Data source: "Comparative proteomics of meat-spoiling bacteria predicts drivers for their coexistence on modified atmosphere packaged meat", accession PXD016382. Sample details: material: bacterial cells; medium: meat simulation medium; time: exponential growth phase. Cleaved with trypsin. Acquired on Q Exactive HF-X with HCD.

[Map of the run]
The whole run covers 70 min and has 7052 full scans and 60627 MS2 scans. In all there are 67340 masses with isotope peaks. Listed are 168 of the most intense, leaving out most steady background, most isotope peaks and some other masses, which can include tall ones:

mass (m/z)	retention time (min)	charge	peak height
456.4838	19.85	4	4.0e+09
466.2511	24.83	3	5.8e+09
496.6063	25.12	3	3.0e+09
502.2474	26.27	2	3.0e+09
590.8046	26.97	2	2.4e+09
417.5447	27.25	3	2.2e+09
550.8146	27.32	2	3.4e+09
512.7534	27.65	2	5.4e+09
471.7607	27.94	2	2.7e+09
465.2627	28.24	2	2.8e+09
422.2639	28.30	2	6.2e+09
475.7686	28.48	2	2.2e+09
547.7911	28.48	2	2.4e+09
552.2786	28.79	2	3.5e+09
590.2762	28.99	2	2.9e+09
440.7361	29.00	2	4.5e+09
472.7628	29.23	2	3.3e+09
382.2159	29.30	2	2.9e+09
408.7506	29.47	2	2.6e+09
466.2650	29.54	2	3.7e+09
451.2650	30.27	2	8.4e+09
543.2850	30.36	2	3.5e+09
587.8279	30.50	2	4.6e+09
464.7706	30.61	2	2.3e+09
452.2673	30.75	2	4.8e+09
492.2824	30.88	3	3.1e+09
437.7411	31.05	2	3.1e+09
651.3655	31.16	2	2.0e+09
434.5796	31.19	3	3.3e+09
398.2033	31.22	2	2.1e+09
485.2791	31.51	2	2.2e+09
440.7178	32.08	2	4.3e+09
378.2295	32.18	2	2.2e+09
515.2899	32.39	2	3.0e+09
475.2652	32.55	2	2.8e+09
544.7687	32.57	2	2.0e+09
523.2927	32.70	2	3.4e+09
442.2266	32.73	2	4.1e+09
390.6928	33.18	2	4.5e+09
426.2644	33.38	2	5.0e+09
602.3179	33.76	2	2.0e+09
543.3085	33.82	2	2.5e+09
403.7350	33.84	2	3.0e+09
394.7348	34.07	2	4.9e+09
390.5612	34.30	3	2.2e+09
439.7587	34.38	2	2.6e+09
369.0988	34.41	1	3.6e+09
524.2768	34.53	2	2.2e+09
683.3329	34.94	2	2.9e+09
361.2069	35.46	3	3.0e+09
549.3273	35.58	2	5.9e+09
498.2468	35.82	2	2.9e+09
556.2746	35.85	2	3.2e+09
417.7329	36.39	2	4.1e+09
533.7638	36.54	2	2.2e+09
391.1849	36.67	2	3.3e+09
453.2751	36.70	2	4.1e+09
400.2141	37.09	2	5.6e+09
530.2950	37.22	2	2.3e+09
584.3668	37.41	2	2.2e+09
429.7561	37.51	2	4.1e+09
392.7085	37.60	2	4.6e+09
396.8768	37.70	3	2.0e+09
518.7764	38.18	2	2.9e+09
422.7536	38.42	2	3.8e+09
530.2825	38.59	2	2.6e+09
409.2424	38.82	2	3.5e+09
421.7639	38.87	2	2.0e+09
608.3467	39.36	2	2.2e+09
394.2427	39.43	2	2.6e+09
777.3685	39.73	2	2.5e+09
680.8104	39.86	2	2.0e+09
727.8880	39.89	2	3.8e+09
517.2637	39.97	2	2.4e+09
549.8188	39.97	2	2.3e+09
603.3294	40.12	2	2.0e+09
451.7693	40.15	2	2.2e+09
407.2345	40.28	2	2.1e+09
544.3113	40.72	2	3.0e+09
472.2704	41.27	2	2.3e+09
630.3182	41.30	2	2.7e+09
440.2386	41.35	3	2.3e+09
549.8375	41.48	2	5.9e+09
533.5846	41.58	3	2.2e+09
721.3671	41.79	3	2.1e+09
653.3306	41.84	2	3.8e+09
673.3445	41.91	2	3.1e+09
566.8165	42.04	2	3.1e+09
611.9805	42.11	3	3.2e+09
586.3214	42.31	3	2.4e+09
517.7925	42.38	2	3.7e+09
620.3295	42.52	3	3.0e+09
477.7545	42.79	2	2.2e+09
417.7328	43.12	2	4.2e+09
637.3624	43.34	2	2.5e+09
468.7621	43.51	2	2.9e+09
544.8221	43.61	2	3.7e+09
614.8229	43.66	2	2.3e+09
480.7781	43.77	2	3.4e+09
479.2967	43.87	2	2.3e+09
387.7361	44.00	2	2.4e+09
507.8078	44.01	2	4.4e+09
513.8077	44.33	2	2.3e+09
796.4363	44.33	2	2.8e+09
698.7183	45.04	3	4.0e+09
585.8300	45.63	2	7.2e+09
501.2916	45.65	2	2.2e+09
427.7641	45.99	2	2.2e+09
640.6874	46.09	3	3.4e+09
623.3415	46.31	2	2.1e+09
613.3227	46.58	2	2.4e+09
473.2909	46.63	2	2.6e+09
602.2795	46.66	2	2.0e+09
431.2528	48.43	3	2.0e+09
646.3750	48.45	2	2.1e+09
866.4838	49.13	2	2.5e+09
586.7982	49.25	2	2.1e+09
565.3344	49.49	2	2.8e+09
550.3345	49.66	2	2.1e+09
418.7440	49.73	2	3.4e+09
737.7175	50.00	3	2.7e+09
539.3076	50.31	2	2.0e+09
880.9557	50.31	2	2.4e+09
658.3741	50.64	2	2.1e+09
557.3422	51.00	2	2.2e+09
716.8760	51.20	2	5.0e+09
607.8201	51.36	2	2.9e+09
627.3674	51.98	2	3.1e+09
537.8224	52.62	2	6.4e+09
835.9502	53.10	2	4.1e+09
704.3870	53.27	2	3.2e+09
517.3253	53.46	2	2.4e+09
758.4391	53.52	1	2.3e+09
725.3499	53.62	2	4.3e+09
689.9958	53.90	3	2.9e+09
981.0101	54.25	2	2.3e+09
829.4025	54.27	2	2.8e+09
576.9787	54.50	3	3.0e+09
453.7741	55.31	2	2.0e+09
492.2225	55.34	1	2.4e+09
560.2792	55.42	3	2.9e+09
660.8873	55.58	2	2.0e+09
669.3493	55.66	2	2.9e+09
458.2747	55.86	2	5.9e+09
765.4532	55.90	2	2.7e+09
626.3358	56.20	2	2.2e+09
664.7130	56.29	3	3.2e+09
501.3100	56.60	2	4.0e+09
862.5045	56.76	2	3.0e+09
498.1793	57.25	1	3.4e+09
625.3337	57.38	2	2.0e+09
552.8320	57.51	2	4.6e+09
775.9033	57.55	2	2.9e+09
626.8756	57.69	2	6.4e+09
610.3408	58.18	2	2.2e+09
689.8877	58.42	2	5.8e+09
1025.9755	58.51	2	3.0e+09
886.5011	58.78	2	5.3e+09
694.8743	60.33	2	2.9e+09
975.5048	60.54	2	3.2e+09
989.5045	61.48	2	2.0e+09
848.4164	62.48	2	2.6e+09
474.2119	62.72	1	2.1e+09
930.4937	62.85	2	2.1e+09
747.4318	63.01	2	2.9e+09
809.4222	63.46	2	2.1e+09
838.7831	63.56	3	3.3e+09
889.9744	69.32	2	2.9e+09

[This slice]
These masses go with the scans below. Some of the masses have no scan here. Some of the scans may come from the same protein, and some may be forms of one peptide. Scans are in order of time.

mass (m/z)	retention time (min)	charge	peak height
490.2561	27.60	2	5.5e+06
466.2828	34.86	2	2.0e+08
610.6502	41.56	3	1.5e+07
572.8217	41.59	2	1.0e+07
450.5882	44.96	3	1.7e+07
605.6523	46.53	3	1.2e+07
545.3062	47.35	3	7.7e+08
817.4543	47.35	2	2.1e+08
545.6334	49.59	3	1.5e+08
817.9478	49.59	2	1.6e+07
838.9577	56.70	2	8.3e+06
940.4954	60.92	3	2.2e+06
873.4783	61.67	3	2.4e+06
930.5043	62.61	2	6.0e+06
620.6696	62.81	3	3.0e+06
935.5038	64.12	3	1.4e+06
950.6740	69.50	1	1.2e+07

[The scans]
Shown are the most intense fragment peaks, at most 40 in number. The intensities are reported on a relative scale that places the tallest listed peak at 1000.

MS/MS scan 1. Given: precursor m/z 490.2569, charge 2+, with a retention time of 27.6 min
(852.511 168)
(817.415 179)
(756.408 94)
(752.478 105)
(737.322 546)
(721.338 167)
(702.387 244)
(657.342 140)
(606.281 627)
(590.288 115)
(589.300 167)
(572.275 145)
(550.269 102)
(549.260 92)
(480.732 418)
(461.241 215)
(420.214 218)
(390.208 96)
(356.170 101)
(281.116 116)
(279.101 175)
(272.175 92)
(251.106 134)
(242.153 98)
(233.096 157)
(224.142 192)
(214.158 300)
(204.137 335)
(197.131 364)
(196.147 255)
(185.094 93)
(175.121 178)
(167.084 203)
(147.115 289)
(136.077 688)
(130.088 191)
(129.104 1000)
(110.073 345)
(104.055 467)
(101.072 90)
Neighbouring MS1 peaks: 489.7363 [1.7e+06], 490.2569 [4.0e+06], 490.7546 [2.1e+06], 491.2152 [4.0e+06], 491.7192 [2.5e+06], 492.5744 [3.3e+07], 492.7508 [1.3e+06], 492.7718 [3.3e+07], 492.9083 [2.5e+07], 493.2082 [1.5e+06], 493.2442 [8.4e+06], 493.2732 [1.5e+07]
Proposed sequence: KLM(ox)AEAGDK at M+1
Estimated confidence: almost certain
Assignments:
- imm M, 104.055
- y1-NH3, 130.088
- y1, 147.115
- b5-NH3, 572.275
- b5, 589.300
- y6, 590.288
- y7, 737.322

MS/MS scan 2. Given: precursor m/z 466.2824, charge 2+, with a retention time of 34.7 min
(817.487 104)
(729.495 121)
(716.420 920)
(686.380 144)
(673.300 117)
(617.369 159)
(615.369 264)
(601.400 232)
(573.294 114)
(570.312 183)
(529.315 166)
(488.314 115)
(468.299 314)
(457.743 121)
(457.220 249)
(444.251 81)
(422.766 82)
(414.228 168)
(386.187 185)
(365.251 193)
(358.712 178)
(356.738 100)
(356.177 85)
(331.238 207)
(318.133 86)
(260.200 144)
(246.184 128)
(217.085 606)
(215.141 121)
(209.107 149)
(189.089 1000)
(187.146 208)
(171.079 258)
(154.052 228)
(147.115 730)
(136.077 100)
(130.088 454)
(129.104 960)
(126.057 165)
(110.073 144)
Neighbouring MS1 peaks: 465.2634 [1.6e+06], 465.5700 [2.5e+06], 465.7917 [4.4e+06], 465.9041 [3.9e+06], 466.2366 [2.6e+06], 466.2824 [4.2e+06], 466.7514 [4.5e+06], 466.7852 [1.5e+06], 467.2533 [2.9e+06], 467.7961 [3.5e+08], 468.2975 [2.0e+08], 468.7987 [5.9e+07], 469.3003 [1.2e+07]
Proposed sequence: SDKIEIVK
Estimated confidence: almost certain
Assignments:
- y1-H2O, 129.104
- y1-NH3, 130.088
- y1, 147.115
- y2, 246.184
- y6-NH3^2, 356.738
- y6^2, 365.251
- y7^2, 422.766
- b4, 444.251
- y4, 488.314
- b5, 573.294
- y5, 601.400
- b6, 686.380
- y6, 729.495

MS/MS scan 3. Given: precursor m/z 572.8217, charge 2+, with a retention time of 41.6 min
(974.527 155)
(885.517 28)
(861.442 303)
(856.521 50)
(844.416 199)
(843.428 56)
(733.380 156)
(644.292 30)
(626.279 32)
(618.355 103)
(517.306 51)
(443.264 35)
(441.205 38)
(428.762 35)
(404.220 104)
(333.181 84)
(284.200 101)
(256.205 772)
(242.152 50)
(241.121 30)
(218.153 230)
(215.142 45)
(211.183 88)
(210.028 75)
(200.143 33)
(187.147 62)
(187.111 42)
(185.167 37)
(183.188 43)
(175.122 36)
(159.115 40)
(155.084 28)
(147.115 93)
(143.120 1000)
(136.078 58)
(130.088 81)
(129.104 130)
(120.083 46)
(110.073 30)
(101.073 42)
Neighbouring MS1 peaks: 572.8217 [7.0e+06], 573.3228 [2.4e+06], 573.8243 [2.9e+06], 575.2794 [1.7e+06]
Proposed sequence: (cam)-LLQDTLADAK
Estimated confidence: highly likely
Assignments:
- imm Q, 101.073
- y1-H2O, 129.104
- y1-NH3, 130.088
- a1, 143.120
- y1, 147.115
- int TL-CO, 187.147
- y2-H2O, 200.143
- int TL, 215.142
- y2, 218.153
- int LQ, 242.152
- a2, 256.205
- b2, 284.200
- y3, 333.181
- y4, 404.220
- y5, 517.306
- y6, 618.355
- y7, 733.380
- y8-H2O, 843.428
- y8-NH3, 844.416
- y8, 861.442
- y9, 974.527

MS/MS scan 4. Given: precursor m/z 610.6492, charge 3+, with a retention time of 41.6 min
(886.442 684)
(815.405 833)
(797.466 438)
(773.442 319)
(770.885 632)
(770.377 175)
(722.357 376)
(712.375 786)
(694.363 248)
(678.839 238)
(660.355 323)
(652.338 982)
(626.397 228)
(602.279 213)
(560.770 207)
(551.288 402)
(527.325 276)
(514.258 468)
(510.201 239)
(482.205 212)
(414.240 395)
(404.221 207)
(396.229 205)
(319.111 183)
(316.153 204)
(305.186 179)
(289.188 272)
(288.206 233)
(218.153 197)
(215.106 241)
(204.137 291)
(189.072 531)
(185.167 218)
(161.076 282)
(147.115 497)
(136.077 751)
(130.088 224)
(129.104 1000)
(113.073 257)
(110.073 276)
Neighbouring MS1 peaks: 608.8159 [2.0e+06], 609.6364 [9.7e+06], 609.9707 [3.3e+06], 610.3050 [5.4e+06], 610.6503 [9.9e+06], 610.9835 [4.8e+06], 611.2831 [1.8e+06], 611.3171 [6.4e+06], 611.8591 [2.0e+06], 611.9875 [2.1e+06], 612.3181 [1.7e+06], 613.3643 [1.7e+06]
Proposed sequence: ADKVIVGGGM(ox)AYTFDAAK
Estimated confidence: almost certain
Assignments:
- y1-H2O, 129.104
- y1-NH3, 130.088
- imm Y, 136.077
- y1, 147.115
- y2, 218.153
- y3, 289.188
- b6-NH3^2, 305.186
- int GGGM(ox), 319.111
- b4-H2O, 396.229
- y4, 404.221
- b4, 414.240
- b5, 527.325
- y5, 551.288
- b6, 626.397
- y6, 652.338
- b9, 797.466
- y7, 815.405
- y8, 886.442

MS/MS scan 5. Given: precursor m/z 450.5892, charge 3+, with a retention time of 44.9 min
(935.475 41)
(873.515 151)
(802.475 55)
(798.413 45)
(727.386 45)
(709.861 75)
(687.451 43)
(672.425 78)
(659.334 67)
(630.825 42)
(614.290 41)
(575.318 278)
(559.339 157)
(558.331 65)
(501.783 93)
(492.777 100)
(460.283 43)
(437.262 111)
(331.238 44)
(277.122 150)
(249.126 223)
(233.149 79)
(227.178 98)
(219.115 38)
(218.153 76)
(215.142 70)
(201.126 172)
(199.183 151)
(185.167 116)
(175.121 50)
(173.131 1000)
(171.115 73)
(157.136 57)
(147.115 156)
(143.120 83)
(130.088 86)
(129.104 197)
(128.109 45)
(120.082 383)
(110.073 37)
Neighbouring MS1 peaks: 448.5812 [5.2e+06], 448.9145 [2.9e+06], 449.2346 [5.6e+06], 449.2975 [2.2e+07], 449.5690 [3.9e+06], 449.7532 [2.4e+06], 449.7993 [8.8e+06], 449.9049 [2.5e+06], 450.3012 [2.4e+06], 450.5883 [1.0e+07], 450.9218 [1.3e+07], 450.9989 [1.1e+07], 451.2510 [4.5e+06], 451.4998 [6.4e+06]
Proposed sequence: SLFEADKVELAK
Estimated confidence: almost certain
Assignments:
- imm F, 120.082
- y1-H2O, 129.104
- y1-NH3, 130.088
- y1, 147.115
- a2, 173.131
- b2, 201.126
- y2, 218.153
- int FE-CO, 249.126
- int FE, 277.122
- y3, 331.238
- y8^2, 437.262
- y4, 460.283
- y9-H2O^2, 492.777
- y9^2, 501.783
- y10^2, 575.318
- y6, 687.451
- y7, 802.475
- y8, 873.515

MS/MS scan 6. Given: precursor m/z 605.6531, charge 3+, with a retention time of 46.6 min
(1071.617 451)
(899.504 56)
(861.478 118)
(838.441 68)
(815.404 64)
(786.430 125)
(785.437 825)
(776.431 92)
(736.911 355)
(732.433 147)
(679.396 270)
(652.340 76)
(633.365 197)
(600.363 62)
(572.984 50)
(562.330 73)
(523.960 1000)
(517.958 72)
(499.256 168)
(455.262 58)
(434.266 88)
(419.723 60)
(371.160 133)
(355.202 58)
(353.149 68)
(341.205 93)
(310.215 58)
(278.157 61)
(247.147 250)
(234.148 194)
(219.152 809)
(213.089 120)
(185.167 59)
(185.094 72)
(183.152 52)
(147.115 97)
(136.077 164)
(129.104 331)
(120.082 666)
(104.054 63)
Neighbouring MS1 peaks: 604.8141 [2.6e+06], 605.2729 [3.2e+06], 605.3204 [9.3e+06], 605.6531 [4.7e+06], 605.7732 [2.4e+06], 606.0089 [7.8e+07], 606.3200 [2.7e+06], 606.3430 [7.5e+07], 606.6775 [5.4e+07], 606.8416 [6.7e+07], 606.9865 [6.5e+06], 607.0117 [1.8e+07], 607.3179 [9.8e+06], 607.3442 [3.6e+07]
Proposed sequence: ADKVIVGGGMAYTFDAAK at M+1
Estimated confidence: about even
Assignments:
- imm M, 104.054
- imm F, 120.082
- y1-H2O, 129.104
- imm Y, 136.077
- y1, 147.115
- y6, 652.340
- y7, 815.404

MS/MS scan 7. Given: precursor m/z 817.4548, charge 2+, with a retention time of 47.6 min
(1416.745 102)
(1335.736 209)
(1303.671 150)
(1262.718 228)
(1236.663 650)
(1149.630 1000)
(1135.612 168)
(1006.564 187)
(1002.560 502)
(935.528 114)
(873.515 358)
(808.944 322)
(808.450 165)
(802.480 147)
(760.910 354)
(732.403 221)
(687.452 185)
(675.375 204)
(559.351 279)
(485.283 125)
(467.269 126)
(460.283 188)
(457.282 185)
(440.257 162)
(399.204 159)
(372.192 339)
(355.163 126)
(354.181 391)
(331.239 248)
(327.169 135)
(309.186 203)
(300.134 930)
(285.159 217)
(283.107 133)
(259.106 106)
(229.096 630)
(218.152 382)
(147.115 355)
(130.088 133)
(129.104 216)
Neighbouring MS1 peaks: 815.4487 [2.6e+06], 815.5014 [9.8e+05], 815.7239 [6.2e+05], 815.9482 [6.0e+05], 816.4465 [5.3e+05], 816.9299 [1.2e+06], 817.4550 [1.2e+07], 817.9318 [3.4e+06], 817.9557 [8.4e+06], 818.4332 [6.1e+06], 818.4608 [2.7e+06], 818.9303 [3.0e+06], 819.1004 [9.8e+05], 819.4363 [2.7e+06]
Relative to scan 5, the neutral mass is about 284.15 Da heavier. The peaks in common include scan 5's y1, y2, y3, y4, y6, y7 and y8. Shifted by that mass: that scan's b2 to 485.283 (b5 here).
Proposed sequence: IGNSLFEADKVELAK
Estimated confidence: almost certain
Assignments:
- y1-H2O, 129.104
- y1-NH3, 130.088
- y1, 147.115
- y2, 218.152
- int GNS, 259.106
- b3, 285.159
- y3, 331.239
- b4-H2O, 354.181
- b4-NH3, 355.163
- b4, 372.192
- a5, 457.282
- y4, 460.283
- b5-H2O, 467.269
- b5, 485.283
- y5, 559.351
- y12^2, 675.375
- y6, 687.452
- y13^2, 732.403
- y14^2, 760.910
- y7, 802.480
- precursor-H2O^2, 808.450
- precursor-NH3^2, 808.944
- y8, 873.515
- y9, 1002.560
- y10, 1149.630
- y11, 1262.718
- b12, 1303.671
- b13, 1416.745
Probably mixed in: NNAVTEANYVAVEIK (2+, m/z 817.93): b2 229.096, b3 300.134, b4 399.204, y8 935.528, y9 1006.564, y10 1135.612, y11 1236.663, y12 1335.736

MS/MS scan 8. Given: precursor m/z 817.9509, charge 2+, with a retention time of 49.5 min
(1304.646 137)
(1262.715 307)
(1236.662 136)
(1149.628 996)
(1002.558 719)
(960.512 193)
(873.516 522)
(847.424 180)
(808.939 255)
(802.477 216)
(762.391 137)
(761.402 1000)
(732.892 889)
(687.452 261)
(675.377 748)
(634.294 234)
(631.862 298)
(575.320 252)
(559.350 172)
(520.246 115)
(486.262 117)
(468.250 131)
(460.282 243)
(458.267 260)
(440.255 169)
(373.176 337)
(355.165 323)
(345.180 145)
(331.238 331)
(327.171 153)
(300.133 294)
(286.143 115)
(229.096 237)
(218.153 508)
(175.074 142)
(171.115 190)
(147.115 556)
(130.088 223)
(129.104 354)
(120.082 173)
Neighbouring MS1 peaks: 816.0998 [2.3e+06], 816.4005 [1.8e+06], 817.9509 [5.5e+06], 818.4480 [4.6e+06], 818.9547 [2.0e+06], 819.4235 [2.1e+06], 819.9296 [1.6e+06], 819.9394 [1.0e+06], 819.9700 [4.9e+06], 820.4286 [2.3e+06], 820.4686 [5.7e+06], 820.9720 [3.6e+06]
Against scan 7, the neutral mass is about 0.99 Da heavier. The peaks in common include scan 7's y5, y6, y7, y8, y9, y10, y11 and y12^2. Shifted by that mass, divided by the ion's charge: that scan's b4 to 373.176, b5 to 486.262, b12 to 1304.646, y13^2 to 732.892, y14^2 to 761.402.
Proposed sequence: IGN(deam)SLFEADKVELAK
Estimated confidence: almost certain
Assignments:
- imm F, 120.082
- y1-H2O, 129.104
- y1-NH3, 130.088
- y1, 147.115
- b2, 171.115
- y2, 218.153
- b3, 286.143
- y3, 331.238
- a4, 345.180
- b4-H2O, 355.165
- b4, 373.176
- a5, 458.267
- y4, 460.282
- b5-H2O, 468.250
- b5, 486.262
- y5, 559.350
- y10^2, 575.320
- y11^2, 631.862
- y12^2, 675.377
- y6, 687.452
- y13^2, 732.892
- y14^2, 761.402
- y7, 802.477
- precursor-H2O^2, 808.939
- y8, 873.516
- y9, 1002.558
- y10, 1149.628
- y11, 1262.715
- b12, 1304.646

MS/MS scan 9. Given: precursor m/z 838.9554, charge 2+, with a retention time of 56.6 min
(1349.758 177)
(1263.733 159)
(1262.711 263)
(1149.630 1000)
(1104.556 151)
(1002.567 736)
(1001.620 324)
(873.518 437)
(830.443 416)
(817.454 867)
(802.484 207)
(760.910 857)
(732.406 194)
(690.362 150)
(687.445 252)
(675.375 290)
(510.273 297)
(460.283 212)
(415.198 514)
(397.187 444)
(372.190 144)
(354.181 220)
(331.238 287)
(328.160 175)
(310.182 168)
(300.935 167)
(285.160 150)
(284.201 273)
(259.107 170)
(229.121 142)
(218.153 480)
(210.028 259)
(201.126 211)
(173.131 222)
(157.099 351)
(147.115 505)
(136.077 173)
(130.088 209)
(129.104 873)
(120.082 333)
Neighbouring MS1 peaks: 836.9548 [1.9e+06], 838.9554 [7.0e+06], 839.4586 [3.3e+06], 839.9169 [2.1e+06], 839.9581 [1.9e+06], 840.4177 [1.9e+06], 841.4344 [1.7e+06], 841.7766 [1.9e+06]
Against scan 7, this peptide measures about 43.00 Da heavier. Recurring here: that scan's y7, y8, y9, y10, y11, y12^2, y13^2 and y14^2. Shifted by that mass: that scan's b4 to 415.198.
Proposed sequence: (carb)-IGNSLFEADKVELAK
Estimated confidence: highly likely
Assignments:
- imm F, 120.082
- a1, 129.104
- y1-NH3, 130.088
- y1, 147.115
- b1, 157.099
- y2-NH3, 201.126
- y2, 218.153
- int VE, 229.121
- int GNS, 259.107
- y3, 331.238
- int GNSL, 372.190
- b4-H2O, 397.187
- b4, 415.198
- y4, 460.283
- b5-H2O, 510.273
- y12^2, 675.375
- y6, 687.445
- y13^2, 732.406
- y14^2, 760.910
- y7, 802.484
- precursor-NH3^2, 830.443
- y8, 873.518
- y9, 1002.567
- y10, 1149.630
- y11, 1262.711
- y12, 1349.758

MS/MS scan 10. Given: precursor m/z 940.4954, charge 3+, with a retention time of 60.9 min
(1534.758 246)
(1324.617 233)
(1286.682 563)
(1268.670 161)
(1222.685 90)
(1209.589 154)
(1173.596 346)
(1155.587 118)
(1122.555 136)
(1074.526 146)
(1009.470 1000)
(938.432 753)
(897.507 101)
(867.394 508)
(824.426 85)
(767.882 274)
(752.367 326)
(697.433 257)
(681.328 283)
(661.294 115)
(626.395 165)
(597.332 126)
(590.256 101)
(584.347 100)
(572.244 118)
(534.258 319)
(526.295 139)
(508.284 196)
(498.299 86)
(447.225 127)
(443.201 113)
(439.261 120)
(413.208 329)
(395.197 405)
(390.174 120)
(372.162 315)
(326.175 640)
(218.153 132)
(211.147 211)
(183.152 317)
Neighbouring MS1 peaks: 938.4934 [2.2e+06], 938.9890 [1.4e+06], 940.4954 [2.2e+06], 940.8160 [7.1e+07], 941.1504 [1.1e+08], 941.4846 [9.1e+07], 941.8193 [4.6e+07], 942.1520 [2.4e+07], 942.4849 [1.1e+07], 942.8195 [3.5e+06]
Proposed sequence: KLM(ox)AEAGDKLVLPIDSLAADAFSNDAK
Estimated confidence: highly likely
Assignments:
- int LP-CO, 183.152
- int LP, 211.147
- y2, 218.153
- int PID, 326.175
- int PIDS, 413.208
- int LPID, 439.261
- y4, 447.225
- int PIDSL, 526.295
- y5, 534.258
- int PIDSLA, 597.332
- y6, 681.328
- y7, 752.367
- y15^2, 767.882
- y16^2, 824.426
- y8, 867.394
- b17-NH3^2, 897.507
- y9, 938.432
- y10, 1009.470
- y11, 1122.555
- y12, 1209.589
- y13, 1324.617
- y15, 1534.758

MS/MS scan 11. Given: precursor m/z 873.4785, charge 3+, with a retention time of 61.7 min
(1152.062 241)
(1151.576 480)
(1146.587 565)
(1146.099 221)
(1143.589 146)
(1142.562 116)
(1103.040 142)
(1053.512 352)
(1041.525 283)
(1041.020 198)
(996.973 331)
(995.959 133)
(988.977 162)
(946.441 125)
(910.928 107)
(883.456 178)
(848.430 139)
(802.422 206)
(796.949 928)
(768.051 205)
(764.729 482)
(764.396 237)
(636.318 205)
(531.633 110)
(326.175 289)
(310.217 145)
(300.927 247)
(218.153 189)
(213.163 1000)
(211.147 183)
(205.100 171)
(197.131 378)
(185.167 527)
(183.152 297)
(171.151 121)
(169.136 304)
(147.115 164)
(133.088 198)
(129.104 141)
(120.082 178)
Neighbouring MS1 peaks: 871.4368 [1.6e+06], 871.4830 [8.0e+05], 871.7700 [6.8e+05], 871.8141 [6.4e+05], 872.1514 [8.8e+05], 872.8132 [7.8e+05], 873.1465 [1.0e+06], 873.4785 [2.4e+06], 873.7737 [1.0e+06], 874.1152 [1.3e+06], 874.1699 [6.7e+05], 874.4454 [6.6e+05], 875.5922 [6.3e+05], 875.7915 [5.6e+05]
Proposed sequence: LVLPIDSLAADAFSNDAKIETVDAK at M+2
Estimated confidence: less likely
Alternative assignments: LVLPIDSIAADAFSNDAKIETVDAK at M+2 [less likely]
These differ only by I and L, which have the same mass.
Assignments (best match):
- imm F, 120.082
- y1-H2O, 129.104
- y1, 147.115
- a2, 185.167
- b2, 213.163
- y2, 218.153
- y20^2, 1041.020
- y20^2 M+1, 1041.525

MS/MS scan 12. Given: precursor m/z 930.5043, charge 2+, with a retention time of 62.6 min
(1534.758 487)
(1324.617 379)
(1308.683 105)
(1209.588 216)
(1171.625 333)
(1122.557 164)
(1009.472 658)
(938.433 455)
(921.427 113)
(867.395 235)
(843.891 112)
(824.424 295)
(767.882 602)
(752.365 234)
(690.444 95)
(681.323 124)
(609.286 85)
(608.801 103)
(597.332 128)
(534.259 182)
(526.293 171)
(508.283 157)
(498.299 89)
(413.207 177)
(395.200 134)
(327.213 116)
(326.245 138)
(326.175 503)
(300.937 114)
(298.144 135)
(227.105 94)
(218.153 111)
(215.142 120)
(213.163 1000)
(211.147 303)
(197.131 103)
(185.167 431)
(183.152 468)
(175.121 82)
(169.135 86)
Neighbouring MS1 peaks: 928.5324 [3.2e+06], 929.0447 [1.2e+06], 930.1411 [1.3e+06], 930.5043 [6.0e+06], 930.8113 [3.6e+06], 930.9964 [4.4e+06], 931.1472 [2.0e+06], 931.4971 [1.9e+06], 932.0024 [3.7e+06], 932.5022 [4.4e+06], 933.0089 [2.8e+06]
Proposed sequence: LVLPIDSLAADAFSNDAK
Estimated confidence: about even
Alternative assignments: LVLPIDSIAADAFSNDAK [about even]
These differ only by I and L, which have the same mass.
Assignments (best match):
- int LP-CO, 183.152
- a2, 185.167
- int LP, 211.147
- b2, 213.163
- y2, 218.153
- int PID, 326.175
- b3, 326.245
- int PIDS, 413.207
- int PIDSL, 526.293
- y5, 534.259
- int PIDSLA, 597.332
- y6, 681.323
- y7, 752.365
- y15^2, 767.882
- y16^2, 824.424
- y8, 867.395
- y9, 938.433
- y10, 1009.472
- y11, 1122.557
- y12, 1209.588
- y13, 1324.617
- y15, 1534.758

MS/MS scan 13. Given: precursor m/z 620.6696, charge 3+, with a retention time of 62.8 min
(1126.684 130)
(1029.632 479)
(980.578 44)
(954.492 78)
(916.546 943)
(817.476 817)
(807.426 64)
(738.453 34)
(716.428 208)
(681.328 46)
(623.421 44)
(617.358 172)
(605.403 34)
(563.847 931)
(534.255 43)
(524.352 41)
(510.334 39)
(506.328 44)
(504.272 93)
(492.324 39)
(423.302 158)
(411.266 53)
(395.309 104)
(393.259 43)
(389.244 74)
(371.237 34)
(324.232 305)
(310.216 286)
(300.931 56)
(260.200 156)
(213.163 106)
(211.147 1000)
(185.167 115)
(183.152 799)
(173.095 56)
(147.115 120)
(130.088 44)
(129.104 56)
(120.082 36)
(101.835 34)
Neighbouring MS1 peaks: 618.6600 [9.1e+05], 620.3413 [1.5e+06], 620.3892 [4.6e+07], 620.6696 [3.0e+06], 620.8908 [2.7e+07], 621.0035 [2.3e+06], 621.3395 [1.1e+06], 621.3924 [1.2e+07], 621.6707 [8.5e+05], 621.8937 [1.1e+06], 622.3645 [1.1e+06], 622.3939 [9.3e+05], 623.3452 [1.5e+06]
Proposed sequence: LVLPIDSLAADAFSNDAK
Estimated confidence: about even
Alternative assignments: LVLPIDSIAADAFSNDAK [about even]
These differ only by I and L, which have the same mass.
Assignments (best match):
- imm F, 120.082
- y1-H2O, 129.104
- y1-NH3, 130.088
- y1, 147.115
- a2, 185.167
- b2, 213.163
- a4, 395.309
- b4, 423.302
- y5, 534.255
- y6, 681.328
- b7, 738.453
Probably mixed in: LPIVTVLDELK (2+, m/z 620.39): b2 211.147, y2 260.200, b3 324.232, y3 389.244, y4 504.272, b5 524.352, y5 617.358, b6 623.421, y6 716.428, y7 817.476, y8 916.546, b9 980.578, y9 1029.632, y10 1126.684

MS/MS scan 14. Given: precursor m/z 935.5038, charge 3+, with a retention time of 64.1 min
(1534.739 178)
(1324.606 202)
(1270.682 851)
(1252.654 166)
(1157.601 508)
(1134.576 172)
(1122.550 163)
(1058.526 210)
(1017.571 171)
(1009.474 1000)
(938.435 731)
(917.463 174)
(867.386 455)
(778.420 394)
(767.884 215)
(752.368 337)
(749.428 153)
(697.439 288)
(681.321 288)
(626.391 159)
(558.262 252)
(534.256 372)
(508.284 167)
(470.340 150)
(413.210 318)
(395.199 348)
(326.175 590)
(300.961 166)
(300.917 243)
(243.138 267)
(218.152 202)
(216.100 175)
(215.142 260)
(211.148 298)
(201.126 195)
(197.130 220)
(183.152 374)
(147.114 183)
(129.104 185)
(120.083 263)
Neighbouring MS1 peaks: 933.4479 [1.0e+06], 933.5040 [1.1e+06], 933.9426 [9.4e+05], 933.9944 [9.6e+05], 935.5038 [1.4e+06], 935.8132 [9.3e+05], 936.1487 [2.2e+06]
Proposed sequence: KLMAEAGDKLVLPIDSLAADAFSNDAK at M+1
Estimated confidence: highly likely
Assignments:
- imm F, 120.083
- y1-H2O, 129.104
- y1, 147.114
- y2-NH3, 201.126
- y2, 218.152
- int PID, 326.175
- y5, 534.256
- y6, 681.321
- y7, 752.368
- y15^2, 767.884
- y8, 867.386
- y9, 938.435
- y10, 1009.474
- b20-H2O^2, 1017.571
- y11, 1122.550
- y13, 1324.606
- y15, 1534.739

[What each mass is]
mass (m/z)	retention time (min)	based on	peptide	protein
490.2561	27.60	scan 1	KLM(ox)AEAGDK at M+1	pgk
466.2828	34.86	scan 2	SDKIEIVK	pgk
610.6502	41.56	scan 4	ADKVIVGGGM(ox)AYTFDAAK	pgk
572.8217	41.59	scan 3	(cam)-LLQDTLADAK	pgk
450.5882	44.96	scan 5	SLFEADKVELAK	pgk
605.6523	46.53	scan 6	ADKVIVGGGMAYTFDAAK at M+1 (uncertain)	pgk, if the peptide is right
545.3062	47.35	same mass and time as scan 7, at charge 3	IGNSLFEADKVELAK	pgk
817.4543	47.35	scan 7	IGNSLFEADKVELAK	pgk
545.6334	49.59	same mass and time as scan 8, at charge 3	IGN(deam)SLFEADKVELAK	pgk
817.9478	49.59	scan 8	IGN(deam)SLFEADKVELAK	pgk
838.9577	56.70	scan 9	(carb)-IGNSLFEADKVELAK	pgk
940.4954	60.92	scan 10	KLM(ox)AEAGDKLVLPIDSLAADAFSNDAK	pgk
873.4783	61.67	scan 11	LVLPIDSLAADAFSNDAKIETVDAK at M+2 (only a guess)	pgk, if the peptide is right
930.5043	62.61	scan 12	LVLPIDSLAADAFSNDAK (I or L uncertain)	pgk
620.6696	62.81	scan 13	LVLPIDSLAADAFSNDAK (I or L uncertain)	pgk
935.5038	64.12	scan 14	KLMAEAGDKLVLPIDSLAADAFSNDAK at M+1	pgk
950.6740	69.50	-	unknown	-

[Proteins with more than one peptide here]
- Scans 1, 2, 3, 4, 5, 7, 8, 9, 10, 12, 13 and 14: 8 peptides of Phosphoglycerate kinase (pgk, A0AB35G0F9). These scans cover residues 210-217, 223-240, 244-285 and 311-320 of its 405 residues. Scans 6 and 11 may belong here too.